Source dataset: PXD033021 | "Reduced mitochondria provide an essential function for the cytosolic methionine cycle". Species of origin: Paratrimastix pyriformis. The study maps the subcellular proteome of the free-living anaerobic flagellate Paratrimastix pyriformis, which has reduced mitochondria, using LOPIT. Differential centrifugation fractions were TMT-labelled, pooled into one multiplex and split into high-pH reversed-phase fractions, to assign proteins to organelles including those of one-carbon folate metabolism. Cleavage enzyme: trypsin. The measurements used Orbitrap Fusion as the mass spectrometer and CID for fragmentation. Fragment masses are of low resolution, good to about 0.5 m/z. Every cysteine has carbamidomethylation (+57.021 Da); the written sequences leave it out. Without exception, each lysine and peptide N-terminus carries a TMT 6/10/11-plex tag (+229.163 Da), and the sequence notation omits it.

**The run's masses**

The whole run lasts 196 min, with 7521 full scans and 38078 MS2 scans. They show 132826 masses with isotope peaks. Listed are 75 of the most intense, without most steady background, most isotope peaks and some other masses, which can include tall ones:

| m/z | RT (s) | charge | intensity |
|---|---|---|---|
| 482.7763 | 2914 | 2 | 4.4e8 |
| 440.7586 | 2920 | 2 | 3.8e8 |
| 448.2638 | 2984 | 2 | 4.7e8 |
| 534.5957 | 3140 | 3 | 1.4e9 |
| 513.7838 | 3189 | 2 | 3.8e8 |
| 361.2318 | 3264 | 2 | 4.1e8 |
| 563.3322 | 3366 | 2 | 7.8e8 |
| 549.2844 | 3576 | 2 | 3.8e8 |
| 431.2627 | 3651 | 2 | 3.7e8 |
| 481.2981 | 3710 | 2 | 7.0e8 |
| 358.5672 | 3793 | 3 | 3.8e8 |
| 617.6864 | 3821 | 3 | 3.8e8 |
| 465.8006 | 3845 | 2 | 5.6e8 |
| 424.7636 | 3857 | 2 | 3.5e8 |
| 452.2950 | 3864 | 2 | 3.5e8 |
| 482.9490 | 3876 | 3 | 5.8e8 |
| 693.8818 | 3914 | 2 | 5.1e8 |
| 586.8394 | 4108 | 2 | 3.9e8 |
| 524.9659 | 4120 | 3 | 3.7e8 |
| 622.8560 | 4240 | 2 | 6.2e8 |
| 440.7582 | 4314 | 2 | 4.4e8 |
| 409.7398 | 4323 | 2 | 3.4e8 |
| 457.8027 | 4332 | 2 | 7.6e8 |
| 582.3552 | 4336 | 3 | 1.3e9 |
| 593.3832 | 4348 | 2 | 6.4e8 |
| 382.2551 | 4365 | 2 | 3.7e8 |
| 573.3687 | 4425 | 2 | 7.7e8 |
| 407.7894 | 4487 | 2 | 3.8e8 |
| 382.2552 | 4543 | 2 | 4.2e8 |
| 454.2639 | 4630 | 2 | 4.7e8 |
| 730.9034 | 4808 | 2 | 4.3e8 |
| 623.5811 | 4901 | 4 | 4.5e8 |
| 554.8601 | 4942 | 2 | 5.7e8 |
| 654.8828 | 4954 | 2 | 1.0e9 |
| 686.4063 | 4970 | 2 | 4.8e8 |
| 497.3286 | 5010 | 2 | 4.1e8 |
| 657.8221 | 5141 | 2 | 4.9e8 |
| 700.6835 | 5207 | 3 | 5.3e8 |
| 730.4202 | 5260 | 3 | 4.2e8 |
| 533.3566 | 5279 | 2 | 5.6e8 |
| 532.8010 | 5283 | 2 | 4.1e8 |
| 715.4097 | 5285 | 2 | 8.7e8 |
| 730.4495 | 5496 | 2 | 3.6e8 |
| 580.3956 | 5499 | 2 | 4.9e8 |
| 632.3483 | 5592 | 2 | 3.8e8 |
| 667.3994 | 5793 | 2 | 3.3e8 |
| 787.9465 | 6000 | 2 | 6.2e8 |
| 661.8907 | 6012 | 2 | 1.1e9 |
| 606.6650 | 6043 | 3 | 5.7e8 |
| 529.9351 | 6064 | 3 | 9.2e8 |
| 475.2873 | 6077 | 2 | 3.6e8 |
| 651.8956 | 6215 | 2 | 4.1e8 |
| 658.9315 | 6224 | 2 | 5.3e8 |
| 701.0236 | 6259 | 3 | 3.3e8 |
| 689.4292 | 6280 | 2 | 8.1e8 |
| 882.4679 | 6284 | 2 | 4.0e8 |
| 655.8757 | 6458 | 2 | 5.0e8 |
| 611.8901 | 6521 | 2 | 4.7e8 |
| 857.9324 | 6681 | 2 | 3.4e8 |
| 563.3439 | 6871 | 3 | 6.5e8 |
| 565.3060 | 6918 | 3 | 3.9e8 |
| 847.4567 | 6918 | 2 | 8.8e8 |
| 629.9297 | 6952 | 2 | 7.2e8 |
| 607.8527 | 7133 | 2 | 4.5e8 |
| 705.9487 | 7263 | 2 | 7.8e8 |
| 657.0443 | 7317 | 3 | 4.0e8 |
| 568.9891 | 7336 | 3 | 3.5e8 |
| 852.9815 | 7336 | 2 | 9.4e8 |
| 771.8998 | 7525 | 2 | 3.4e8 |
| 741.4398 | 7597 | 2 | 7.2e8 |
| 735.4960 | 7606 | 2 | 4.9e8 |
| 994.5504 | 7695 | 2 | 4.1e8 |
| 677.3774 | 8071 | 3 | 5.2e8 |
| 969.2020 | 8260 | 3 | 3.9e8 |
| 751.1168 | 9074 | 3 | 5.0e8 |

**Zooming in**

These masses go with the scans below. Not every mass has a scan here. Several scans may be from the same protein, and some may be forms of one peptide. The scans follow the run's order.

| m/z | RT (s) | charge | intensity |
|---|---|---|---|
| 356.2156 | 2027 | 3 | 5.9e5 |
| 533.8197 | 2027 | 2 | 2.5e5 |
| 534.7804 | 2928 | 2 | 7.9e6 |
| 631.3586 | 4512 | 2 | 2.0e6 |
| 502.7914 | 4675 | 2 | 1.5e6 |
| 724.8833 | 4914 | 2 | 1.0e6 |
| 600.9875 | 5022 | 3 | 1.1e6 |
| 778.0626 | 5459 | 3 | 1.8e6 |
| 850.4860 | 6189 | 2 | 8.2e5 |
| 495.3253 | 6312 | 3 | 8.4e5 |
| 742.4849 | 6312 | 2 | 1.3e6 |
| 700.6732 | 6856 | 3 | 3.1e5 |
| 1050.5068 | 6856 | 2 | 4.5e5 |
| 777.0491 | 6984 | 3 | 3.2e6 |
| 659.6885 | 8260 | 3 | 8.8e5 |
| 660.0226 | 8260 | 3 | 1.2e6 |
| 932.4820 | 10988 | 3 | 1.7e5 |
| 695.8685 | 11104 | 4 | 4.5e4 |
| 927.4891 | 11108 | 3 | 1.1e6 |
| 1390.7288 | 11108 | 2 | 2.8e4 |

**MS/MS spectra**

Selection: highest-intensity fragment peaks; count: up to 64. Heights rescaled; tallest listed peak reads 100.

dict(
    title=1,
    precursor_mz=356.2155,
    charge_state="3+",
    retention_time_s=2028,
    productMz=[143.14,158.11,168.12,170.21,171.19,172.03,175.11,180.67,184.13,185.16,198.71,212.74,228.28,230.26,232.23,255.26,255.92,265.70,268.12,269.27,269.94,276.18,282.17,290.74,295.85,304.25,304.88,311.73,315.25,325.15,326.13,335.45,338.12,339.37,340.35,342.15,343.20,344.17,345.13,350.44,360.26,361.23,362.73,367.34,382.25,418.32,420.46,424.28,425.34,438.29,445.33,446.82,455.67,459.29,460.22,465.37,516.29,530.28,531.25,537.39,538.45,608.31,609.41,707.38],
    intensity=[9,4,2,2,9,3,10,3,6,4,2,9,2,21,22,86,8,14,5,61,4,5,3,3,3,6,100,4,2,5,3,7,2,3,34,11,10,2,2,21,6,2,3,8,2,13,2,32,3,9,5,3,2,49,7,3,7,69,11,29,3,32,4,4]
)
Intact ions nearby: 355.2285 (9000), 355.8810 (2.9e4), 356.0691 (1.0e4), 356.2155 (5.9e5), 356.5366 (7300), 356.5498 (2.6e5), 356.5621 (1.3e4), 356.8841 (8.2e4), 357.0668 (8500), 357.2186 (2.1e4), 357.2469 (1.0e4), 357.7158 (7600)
Putative peptide: HGLAVQGR
Match probability: 99%
From: Piwi-like protein (PAPYR_8495, A0ABQ8UHL6)
Assigned peaks: y1 (175.11), y2 (232.23), y3 (360.26), y4 (459.29), y4^2 (230.26), y5 (530.28), y5^2 (265.70), b1 (367.34), b2 (424.28), b2^2 (212.74), b3 (537.39), b3^2 (269.27), b4 (608.31), b4^2 (304.88), b5 (707.38), b6^2 (418.32), b7^2 (446.82), y1-NH3 (158.11), y3 iso1 (361.23), b2 iso1 (425.34), y4 iso1 (460.22), y5 iso1 (531.25), b3 iso1 (538.45), b4 iso1 (609.41)

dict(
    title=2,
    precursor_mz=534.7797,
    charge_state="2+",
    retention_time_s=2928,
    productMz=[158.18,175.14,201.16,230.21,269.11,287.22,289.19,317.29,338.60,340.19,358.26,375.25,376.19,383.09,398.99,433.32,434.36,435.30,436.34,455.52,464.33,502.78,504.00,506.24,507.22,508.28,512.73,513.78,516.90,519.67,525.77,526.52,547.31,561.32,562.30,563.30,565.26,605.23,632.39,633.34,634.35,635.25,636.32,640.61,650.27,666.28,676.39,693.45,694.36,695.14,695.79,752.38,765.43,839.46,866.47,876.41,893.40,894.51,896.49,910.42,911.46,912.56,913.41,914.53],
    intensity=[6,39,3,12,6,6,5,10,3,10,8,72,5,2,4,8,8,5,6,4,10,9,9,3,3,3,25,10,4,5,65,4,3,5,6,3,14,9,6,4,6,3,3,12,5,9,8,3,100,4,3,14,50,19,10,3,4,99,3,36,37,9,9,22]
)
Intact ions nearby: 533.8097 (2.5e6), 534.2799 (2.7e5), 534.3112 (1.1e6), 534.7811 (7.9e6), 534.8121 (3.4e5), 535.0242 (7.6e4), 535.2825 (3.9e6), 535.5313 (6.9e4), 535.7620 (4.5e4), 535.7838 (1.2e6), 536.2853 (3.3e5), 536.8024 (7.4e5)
Putative peptide: SFTEAER
Match probability: 99%
From: Alpha-1,3/1,6-mannosyltransferase ALG2 (PAPYR_3343, A0ABQ8UMC4)
Assigned peaks: y1 (175.14), y3 (375.25), y5 (605.23), y6 (752.38), b1 (317.29), b2 (464.33), b3 (565.26), b4 (694.36), b5 (765.43), b6 (894.51), y1-NH3 (158.18), y2-NH3 (287.22), y3-NH3 (358.26), b3-H2O (547.31), b4-H2O (676.39), b6-H2O (876.41), a1 (289.19), a2 (436.34), a6 (866.47), prec-H2O^2 (525.77), y3 iso1 (376.19)

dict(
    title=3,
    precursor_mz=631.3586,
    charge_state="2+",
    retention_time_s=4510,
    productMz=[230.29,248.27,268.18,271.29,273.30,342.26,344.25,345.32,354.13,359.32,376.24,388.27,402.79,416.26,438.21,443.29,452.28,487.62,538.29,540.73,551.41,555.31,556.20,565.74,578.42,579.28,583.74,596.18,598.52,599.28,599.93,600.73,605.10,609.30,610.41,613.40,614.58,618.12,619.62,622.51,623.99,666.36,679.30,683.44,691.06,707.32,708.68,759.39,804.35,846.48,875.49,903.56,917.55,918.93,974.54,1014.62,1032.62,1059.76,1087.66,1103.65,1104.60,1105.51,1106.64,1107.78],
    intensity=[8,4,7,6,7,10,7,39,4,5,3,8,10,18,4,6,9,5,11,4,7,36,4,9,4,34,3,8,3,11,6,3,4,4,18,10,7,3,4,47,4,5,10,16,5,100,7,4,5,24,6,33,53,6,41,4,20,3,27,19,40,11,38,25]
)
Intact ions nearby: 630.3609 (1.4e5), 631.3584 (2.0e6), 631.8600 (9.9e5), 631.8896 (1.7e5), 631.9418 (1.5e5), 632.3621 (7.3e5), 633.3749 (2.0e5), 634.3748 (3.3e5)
Putative peptide: DAYQPVALR
Match probability: 99%
From: Dynein-1-alpha heavy chain (PAPYR_6141, A0ABQ8UIC2)
Assigned peaks: y3 (359.32), y5 (555.31), y6 (683.44), y7 (846.48), y8 (917.55), b1 (345.32), b2 (416.26), b3 (579.28), b4 (707.32), b5 (804.35), b6 (903.56), b7 (974.54), b8 (1087.66), y2-NH3 (271.29), y5-NH3 (538.29), y6-NH3 (666.36), a2 (388.27), a3 (551.41), a6 (875.49), y3-NH3 or y6^2 (342.26), prec-H2O^2 (622.51), y5 iso1 (556.20)

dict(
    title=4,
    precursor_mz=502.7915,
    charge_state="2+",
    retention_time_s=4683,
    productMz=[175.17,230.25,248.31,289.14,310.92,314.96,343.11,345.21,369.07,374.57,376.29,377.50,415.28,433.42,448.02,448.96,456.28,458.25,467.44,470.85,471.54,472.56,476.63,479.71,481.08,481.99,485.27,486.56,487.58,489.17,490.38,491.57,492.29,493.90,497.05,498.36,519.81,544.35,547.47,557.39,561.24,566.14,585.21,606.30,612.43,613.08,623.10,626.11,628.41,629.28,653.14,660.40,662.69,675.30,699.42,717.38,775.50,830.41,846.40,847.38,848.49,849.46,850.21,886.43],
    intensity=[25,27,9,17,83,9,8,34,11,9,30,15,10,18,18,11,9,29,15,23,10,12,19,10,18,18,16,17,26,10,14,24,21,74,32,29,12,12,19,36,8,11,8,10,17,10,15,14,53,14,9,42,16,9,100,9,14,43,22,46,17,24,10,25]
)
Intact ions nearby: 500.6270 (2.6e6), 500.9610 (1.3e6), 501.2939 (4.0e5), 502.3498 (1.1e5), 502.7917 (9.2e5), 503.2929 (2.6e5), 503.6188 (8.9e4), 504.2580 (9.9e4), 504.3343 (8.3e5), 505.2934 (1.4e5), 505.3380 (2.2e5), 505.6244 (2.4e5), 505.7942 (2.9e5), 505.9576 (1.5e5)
Putative peptide: DLVAAMR
Match probability: 75%
Other candidates: DIVAAMR (15%)
The sequence fits with Ile and with Leu.
From: Dynein-1-alpha heavy chain (PAPYR_6141, A0ABQ8UIC2)
Assigned peaks (first sequence): y1 (175.17), y6 (660.40), b1 (345.21), b2 (458.25), b3 (557.39), b4 (628.41), b5 (699.42), b6 (830.41), y2-NH3 (289.14), prec-H2O^2 (493.90), b4 iso1 (629.28)

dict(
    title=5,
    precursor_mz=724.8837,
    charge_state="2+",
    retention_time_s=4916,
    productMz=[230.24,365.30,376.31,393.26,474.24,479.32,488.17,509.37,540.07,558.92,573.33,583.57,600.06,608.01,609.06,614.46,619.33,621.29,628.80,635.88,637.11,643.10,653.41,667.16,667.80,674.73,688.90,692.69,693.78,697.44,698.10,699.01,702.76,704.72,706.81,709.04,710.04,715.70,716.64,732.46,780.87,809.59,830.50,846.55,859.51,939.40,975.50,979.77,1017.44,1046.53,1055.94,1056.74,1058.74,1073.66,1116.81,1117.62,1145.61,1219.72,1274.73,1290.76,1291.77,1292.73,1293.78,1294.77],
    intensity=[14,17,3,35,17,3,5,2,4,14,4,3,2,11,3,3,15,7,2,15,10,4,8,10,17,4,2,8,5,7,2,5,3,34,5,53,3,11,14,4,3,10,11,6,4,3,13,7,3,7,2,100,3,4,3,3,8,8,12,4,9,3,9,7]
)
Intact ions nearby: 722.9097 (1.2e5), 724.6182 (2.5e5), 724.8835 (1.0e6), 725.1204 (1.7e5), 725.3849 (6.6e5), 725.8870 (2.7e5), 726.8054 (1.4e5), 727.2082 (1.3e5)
Putative peptide: YPELNEAVER
Match probability: 99%
From: Dynein-1-alpha heavy chain (PAPYR_6141, A0ABQ8UIC2)
Assigned peaks: y4 (474.24), y7 (830.50), y9 (1056.74), b1 (393.26), b3 (619.33), b4 (732.46), b5 (846.55), b6 (975.50), b7 (1046.53), b8 (1145.61), b9 (1274.73), a1 (365.30), prec-H2O^2 (715.70)

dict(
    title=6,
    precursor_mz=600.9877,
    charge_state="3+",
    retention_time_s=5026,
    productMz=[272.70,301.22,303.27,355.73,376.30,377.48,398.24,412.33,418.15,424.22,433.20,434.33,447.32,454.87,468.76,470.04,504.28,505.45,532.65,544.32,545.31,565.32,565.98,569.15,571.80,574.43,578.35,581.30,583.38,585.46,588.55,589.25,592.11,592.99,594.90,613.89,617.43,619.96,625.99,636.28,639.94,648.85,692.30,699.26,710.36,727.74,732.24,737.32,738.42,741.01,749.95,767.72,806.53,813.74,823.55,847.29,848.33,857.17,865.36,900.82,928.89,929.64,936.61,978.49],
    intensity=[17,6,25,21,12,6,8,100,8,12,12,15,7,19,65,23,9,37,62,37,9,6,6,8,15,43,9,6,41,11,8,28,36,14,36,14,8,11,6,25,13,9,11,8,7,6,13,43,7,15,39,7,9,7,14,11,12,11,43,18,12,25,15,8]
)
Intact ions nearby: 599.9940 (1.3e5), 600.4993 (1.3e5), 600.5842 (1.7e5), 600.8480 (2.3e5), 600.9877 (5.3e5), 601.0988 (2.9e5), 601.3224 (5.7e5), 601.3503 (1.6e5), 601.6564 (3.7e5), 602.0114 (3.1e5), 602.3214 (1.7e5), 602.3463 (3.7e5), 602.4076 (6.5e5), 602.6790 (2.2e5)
Putative peptide: THLELIQTMSDQR
Match probability: 99%
From: Dynein-1-alpha heavy chain (PAPYR_6141, A0ABQ8UIC2)
Assigned peaks: y3 (418.15), y4 (505.45), y5 (636.28), y6 (737.32), y7 (865.36), y7^2 (433.20), y8 (978.49), b3 (581.30), b4 (710.36), b4^2 (355.73), b5 (823.55), b5^2 (412.33), b6 (936.61), b6^2 (468.76), b7^2 (532.65), b8^2 (583.38), b9^2 (648.85), b11^2 (749.95), b8-H2O^2 (574.43), b9-H2O^2 (639.94), b11-H2O^2 (741.01), y2 or a1 (303.27), b10^2 or b4-H2O (692.30), y6 iso1 (738.42)

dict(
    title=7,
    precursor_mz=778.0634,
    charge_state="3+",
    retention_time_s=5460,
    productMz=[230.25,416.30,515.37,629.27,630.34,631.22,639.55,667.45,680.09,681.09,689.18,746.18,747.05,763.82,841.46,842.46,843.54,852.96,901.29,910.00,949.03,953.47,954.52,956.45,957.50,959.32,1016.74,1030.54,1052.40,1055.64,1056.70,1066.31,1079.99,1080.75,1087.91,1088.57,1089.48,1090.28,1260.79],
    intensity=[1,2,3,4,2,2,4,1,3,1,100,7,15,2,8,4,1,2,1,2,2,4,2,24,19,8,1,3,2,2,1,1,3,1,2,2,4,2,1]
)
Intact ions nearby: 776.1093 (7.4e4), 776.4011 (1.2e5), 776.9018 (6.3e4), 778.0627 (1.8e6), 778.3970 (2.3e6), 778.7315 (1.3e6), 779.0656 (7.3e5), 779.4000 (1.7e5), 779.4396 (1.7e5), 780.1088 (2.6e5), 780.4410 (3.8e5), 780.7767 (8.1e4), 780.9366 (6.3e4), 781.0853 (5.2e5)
Putative peptide: WVNPDDVPARPTTGCYVR
Match probability: 90%
From: Dynein-1-alpha heavy chain (PAPYR_6141, A0ABQ8UIC2)
Assigned peaks: y8 (953.47), y11^2 (639.55), y12^2 (689.18), y17^2 (959.32), b1 (416.30), b2 (515.37), b3 (629.27), b5 (841.46), b6 (956.45), b7 (1055.64), y12-H2O^2 (680.09), b3 iso1 (630.34), b5 iso1 (842.46), y8 iso1 (954.52), b6 iso1 (957.50), b7 iso1 (1056.70)

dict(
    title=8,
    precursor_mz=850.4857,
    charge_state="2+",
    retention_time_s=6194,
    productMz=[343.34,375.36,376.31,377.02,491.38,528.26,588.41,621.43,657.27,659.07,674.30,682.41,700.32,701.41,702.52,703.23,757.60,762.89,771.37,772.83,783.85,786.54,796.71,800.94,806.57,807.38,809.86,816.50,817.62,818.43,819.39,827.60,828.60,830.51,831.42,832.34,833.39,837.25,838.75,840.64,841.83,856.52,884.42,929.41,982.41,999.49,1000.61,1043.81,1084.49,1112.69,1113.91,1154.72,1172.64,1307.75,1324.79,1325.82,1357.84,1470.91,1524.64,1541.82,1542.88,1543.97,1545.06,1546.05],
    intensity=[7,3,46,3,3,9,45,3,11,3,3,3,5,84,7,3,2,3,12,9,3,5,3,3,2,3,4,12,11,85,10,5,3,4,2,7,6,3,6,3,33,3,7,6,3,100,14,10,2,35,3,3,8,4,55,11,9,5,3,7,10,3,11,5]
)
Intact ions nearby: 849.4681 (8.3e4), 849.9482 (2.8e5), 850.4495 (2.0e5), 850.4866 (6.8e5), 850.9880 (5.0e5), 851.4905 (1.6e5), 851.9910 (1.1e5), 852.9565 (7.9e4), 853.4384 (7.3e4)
Putative peptide: LGQENLDLPDK
Match probability: 99%
From: Dynein-1-alpha heavy chain (PAPYR_6141, A0ABQ8UIC2)
Assigned peaks: y1 (376.31), y2 (491.38), y3 (588.41), y4 (701.41), y5 (816.50), y7 (1043.81), y8 (1172.64), y10 (1357.84), b1 (343.34), b3 (528.26), b4 (657.27), b5 (771.37), b6 (884.42), b7 (999.49), b8 (1112.69), b10 (1324.79), y8-H2O (1154.72), b7-NH3 (982.41), b10-NH3 (1307.75), a6 (856.52), prec-H2O^2 (841.83), y4 iso1 (702.52), b7 iso1 (1000.61), b10 iso1 (1325.82)

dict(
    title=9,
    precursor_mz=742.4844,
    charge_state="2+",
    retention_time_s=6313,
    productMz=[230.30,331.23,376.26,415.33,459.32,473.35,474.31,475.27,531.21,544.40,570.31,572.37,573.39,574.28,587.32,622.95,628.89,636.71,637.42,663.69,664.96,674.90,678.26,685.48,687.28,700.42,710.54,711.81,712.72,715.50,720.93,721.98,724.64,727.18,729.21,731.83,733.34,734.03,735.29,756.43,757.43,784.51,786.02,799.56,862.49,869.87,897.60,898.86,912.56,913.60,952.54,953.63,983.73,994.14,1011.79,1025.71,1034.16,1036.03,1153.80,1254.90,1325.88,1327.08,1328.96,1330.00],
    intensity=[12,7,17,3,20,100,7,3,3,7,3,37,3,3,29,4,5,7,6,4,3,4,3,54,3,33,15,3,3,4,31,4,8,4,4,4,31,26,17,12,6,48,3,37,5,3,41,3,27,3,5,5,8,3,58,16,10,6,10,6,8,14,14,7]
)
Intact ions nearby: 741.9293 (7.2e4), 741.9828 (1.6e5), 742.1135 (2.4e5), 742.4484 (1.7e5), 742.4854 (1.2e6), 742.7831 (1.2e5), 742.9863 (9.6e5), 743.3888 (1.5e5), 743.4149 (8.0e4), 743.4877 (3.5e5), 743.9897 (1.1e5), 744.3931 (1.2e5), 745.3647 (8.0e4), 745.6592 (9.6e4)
Putative peptide: TQLIVLNPK
Match probability: 99%
From: Dynein-1-alpha heavy chain (PAPYR_6141, A0ABQ8UIC2)
Assigned peaks: y1 (376.26), y2 (473.35), y3 (587.32), y4 (700.42), y5 (799.56), y6 (912.56), y7 (1025.71), y8 (1153.80), b1 (331.23), b2 (459.32), b3 (572.37), b4 (685.48), b5 (784.51), b6 (897.60), b7 (1011.79), y3-NH3 (570.31), a3 (544.40), a7 (983.73), prec-H2O^2 (733.34), y2 iso1 (474.31), b3 iso1 (573.39), y6 iso1 (913.60)

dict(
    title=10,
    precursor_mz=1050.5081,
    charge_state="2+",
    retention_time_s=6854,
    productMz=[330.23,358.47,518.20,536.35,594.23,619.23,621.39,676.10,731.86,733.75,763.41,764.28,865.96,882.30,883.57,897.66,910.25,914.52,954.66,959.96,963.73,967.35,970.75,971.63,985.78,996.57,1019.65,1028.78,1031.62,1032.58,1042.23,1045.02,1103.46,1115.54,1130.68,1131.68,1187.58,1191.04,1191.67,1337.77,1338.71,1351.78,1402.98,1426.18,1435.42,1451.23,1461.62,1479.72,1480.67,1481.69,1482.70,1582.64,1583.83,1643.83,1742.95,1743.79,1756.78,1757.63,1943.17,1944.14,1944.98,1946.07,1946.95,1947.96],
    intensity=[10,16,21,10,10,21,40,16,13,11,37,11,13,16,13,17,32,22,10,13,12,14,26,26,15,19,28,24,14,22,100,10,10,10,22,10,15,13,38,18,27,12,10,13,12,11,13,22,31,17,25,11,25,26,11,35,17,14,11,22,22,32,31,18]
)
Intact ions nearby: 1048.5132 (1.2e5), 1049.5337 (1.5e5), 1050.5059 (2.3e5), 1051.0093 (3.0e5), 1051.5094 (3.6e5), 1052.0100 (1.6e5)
Putative peptide: QCTGSFGYGYEYIGLR
Match probability: 99%
From: Dynein-1-alpha heavy chain (PAPYR_6141, A0ABQ8UIC2)
Assigned peaks: y5 (621.39), y8 (970.75), y11 (1337.77), y14 (1582.64), y15 (1742.95), b1 (358.47), b2 (518.20), b3 (619.23), b5 (763.41), b6 (910.25), b7 (967.35), b8 (1130.68), b9 (1187.58), b11 (1479.72), y9-H2O (1115.54), b11-H2O (1461.62), a1 (330.23), b5 iso1 (764.28), b8 iso1 (1131.68)

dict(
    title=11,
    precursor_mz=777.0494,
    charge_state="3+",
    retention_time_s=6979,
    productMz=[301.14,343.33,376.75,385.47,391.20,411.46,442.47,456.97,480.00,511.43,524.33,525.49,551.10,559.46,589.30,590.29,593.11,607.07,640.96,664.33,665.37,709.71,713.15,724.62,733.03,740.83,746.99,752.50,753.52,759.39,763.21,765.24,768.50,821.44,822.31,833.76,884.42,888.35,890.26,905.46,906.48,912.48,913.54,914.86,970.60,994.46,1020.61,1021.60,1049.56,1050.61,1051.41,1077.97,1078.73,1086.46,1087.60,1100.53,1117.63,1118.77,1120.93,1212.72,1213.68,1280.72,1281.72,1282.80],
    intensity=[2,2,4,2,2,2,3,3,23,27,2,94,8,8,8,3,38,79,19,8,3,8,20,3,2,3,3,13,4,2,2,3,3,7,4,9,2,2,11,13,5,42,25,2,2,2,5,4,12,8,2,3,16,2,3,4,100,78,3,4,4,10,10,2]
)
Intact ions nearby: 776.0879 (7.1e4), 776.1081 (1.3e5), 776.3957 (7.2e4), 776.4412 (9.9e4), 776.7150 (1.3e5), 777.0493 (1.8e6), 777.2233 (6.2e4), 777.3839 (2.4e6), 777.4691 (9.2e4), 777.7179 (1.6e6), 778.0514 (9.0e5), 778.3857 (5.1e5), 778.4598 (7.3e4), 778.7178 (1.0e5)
Putative peptide: IVFYCHYPDQLLCTDR
Match probability: 99%
From: Alpha-1,3/1,6-mannosyltransferase ALG2 (PAPYR_3343, A0ABQ8UMC4)
Assigned peaks: y3 (391.20), y5 (664.33), y7 (905.46), y9 (1117.63), y9^2 (559.46), y10 (1280.72), y10^2 (640.96), y11^2 (709.71), b1 (343.33), b2 (442.47), b3 (589.30), b4 (752.50), b5 (912.48), b6 (1049.56), b6^2 (525.49), b7 (1212.72), b7^2 (607.07), b9^2 (713.15), b11^2 (833.76), b12^2 (890.26), b15^2 (1077.97), y7-NH3 (888.35), y9-NH3 (1100.53), b3 iso1 (590.29), y5 iso1 (665.37), b4 iso1 (753.52), y7 iso1 (906.48), b5 iso1 (913.54), b6 iso1 (1050.61), y9 iso1 (1118.77), y10 iso1 (1281.72)

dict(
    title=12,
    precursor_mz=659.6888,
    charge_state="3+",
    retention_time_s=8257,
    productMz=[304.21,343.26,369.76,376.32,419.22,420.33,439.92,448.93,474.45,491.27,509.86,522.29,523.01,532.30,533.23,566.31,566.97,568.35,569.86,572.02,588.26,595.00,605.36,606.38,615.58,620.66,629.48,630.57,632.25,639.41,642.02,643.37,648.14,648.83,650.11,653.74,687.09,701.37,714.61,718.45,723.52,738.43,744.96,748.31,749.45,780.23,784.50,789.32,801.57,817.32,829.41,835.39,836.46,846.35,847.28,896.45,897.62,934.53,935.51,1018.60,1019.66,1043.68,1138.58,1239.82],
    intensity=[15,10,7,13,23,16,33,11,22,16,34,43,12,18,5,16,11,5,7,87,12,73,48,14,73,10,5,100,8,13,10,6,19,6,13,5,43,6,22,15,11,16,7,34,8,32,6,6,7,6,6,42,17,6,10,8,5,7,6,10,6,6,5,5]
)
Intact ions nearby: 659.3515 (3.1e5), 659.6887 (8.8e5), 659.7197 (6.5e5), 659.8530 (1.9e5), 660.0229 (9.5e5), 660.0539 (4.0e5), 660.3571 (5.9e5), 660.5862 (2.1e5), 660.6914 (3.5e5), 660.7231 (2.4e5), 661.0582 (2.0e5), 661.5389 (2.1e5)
Putative peptide: IPQAVTGFVSSELDER
Match probability: 99%
From: Dynein-1-alpha heavy chain (PAPYR_6141, A0ABQ8UIC2)
Assigned peaks: y2 (304.21), y3 (419.22), y4 (532.30), y6 (748.31), y7 (835.39), y8 (934.53), y10 (1138.58), y10^2 (569.86), y11^2 (620.66), b1 (343.26), b3 (568.35), b4 (639.41), b5 (738.43), b5^2 (369.76), b7 (896.45), b7^2 (448.93), b8 (1043.68), b8^2 (522.29), b9^2 (572.02), b10^2 (615.58), b12^2 (723.52), b13^2 (780.23), y5-H2O (643.37), y7-H2O (817.32), b11-H2O^2 (650.11), b12-H2O^2 (714.61), prec-H2O^3 (653.74), y4 iso1 (533.23), y6 iso1 (749.45), y7 iso1 (836.46), b7 iso1 (897.62)

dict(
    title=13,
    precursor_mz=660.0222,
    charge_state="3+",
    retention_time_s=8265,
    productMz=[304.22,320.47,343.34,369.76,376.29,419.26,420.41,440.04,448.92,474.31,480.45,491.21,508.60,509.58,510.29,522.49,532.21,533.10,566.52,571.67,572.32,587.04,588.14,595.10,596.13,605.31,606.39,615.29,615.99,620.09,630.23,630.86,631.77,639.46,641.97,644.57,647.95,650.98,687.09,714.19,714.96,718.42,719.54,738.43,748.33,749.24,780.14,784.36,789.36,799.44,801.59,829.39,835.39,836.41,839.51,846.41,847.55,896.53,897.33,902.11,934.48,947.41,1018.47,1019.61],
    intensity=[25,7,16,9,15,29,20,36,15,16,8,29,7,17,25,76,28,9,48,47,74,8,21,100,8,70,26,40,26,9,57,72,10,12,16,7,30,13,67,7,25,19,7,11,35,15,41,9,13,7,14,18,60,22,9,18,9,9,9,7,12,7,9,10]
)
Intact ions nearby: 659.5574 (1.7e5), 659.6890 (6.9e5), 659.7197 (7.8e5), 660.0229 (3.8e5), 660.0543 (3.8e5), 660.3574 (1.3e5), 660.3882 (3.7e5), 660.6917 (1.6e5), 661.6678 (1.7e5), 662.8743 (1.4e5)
Putative peptide: IPQAVTGFVSSELDER at M+1
Match probability: 90%
From: Dynein-1-alpha heavy chain (PAPYR_6141, A0ABQ8UIC2)
Assigned peaks: y2 (304.22), y3 (419.26), y4 (532.21), y6 (748.33), y7 (835.39), y8 (934.48), b1 (343.34), b4 (639.46), b5 (738.43), b6 (839.51), b7 (896.53), b8^2 (522.49), b9^2 (572.32), b10^2 (615.29), b13^2 (780.14), b15^2 (902.11), y4 iso1 (533.10), y6 iso1 (749.24), y7 iso1 (836.41)

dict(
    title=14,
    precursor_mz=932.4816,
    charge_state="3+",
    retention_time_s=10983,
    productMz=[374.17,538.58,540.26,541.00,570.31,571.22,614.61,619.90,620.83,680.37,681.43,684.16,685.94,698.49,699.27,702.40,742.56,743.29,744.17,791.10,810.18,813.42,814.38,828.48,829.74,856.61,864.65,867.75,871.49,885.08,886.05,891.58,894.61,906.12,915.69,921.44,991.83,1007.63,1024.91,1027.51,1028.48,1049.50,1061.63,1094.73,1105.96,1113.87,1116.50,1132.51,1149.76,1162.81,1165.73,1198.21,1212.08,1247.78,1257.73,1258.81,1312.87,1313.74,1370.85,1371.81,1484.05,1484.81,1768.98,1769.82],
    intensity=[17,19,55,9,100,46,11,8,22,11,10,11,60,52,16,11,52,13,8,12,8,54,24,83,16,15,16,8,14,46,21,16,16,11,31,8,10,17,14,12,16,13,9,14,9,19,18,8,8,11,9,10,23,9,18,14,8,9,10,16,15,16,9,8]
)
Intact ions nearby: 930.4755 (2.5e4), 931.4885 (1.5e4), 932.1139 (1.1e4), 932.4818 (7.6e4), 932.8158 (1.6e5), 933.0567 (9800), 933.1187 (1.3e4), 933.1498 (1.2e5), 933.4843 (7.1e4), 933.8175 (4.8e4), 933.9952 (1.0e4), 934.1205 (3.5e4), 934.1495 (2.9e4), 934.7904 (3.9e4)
Putative peptide: YFPPCLSYIIDGLVDDQPVAQR
Match probability: 99%
From: Dynein-1-alpha heavy chain (PAPYR_6141, A0ABQ8UIC2)
Assigned peaks: y3 (374.17), y5 (570.31), y6 (698.49), y7 (813.42), y9 (1027.51), y12 (1312.87), b2 (540.26), b5 (894.61), b6 (1007.63), b7 (1094.73), b8 (1257.73), b9 (1370.85), b9^2 (685.94), b10^2 (742.56), b12^2 (828.48), b13 (1768.98), b13^2 (885.08), b16^2 (1049.50), b17^2 (1113.87), b19^2 (1212.08), y6-H2O (680.37), b11-H2O^2 (791.10), y5 iso1 (571.22), y7 iso1 (814.38), b8 iso1 (1258.81), b13 iso1 (1769.82)

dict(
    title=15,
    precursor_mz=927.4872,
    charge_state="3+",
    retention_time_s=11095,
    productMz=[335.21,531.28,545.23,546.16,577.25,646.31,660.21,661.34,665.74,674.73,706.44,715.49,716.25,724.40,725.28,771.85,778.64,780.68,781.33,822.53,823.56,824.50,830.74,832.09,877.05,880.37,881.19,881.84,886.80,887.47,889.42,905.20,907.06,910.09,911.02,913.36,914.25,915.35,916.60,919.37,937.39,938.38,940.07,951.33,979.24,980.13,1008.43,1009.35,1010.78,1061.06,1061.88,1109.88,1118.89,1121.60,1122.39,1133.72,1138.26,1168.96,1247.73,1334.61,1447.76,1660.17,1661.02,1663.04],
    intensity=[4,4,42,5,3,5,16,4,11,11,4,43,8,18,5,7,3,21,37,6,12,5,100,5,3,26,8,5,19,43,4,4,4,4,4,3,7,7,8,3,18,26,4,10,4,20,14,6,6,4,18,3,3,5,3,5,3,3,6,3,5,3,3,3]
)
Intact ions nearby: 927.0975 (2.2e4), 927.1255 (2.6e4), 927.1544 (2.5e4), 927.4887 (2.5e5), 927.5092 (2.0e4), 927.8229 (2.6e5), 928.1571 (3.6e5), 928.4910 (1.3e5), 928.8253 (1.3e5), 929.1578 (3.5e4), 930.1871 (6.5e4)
Putative peptide: TTVDPATFANTVLVIAGGYDPLCR
Match probability: 99%
From: Alpha-1,3/1,6-mannosyltransferase ALG2 (PAPYR_3343, A0ABQ8UMC4)
Assigned peaks: y2 (335.21), y4 (545.23), y5 (660.21), y7 (880.37), y8 (937.39), y9 (1008.43), y10 (1121.60), b3 (531.28), b4 (646.31), b9 (1133.72), b10 (1247.73), b11^2 (674.73), b12 (1447.76), b12^2 (724.40), b13^2 (781.33), b14^2 (830.74), b15^2 (887.47), b17^2 (951.33), b19^2 (1061.06), y8-H2O (919.37), b12-H2O^2 (715.49), b13-H2O^2 (771.85), y4 iso1 (546.16), y5 iso1 (661.34), y7 iso1 (881.19), y9 iso1 (1009.35)

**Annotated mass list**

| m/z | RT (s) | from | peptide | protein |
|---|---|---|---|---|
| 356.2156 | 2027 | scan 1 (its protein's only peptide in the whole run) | HGLAVQGR | Piwi-like protein (A0ABQ8UHL6) (rests on one peptide) |
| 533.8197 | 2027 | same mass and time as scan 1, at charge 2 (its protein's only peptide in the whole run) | HGLAVQGR | Piwi-like protein (A0ABQ8UHL6) (rests on one peptide) |
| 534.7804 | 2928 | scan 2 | SFTEAER | Alpha-1,3/1,6-mannosyltransferase ALG2 (A0ABQ8UMC4) |
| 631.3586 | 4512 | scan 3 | DAYQPVALR | Dynein-1-alpha heavy chain (A0ABQ8UIC2) |
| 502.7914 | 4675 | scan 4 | DLVAAMR (I or L uncertain) | Dynein-1-alpha heavy chain (A0ABQ8UIC2) |
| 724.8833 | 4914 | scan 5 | YPELNEAVER | Dynein-1-alpha heavy chain (A0ABQ8UIC2) |
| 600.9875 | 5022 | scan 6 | THLELIQTMSDQR | Dynein-1-alpha heavy chain (A0ABQ8UIC2) |
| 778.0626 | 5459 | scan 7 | WVNPDDVPARPTTGCYVR | Dynein-1-alpha heavy chain (A0ABQ8UIC2) |
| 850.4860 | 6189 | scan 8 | LGQENLDLPDK | Dynein-1-alpha heavy chain (A0ABQ8UIC2) |
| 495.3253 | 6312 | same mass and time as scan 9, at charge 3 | TQLIVLNPK | Dynein-1-alpha heavy chain (A0ABQ8UIC2) |
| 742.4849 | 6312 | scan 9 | TQLIVLNPK | Dynein-1-alpha heavy chain (A0ABQ8UIC2) |
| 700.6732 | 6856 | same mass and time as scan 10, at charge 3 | QCTGSFGYGYEYIGLR | Dynein-1-alpha heavy chain (A0ABQ8UIC2) |
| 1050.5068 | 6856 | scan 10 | QCTGSFGYGYEYIGLR | Dynein-1-alpha heavy chain (A0ABQ8UIC2) |
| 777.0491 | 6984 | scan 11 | IVFYCHYPDQLLCTDR | Alpha-1,3/1,6-mannosyltransferase ALG2 (A0ABQ8UMC4) |
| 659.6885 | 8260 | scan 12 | IPQAVTGFVSSELDER | Dynein-1-alpha heavy chain (A0ABQ8UIC2) |
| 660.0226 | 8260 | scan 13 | IPQAVTGFVSSELDER at M+1 | Dynein-1-alpha heavy chain (A0ABQ8UIC2) |
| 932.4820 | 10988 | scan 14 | YFPPCLSYIIDGLVDDQPVAQR | Dynein-1-alpha heavy chain (A0ABQ8UIC2) |
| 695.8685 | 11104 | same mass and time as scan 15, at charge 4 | TTVDPATFANTVLVIAGGYDPLCR | Alpha-1,3/1,6-mannosyltransferase ALG2 (A0ABQ8UMC4) |
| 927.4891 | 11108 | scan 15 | TTVDPATFANTVLVIAGGYDPLCR | Alpha-1,3/1,6-mannosyltransferase ALG2 (A0ABQ8UMC4) |
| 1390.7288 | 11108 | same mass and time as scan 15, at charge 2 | TTVDPATFANTVLVIAGGYDPLCR | Alpha-1,3/1,6-mannosyltransferase ALG2 (A0ABQ8UMC4) |

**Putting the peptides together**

- Scans 2, 11 and 15: 3 peptides of Alpha-1,3/1,6-mannosyltransferase ALG2 (PAPYR_3343, A0ABQ8UMC4). These scans cover residues 117-132, 248-271 and 298-304 of its 555 residues.
- Scans 3, 4, 5, 6, 7, 8, 9, 10, 12, 13 and 14: 10 peptides of Dynein-1-alpha heavy chain (PAPYR_6141, A0ABQ8UIC2). These scans cover residues 1866-1872, 1932-1947, 2216-2225, 2283-2291, 2438-2459, 3130-3140, 3821-3833, 3893-3901, 4087-4102 and 4661-4678 of its 4770 residues.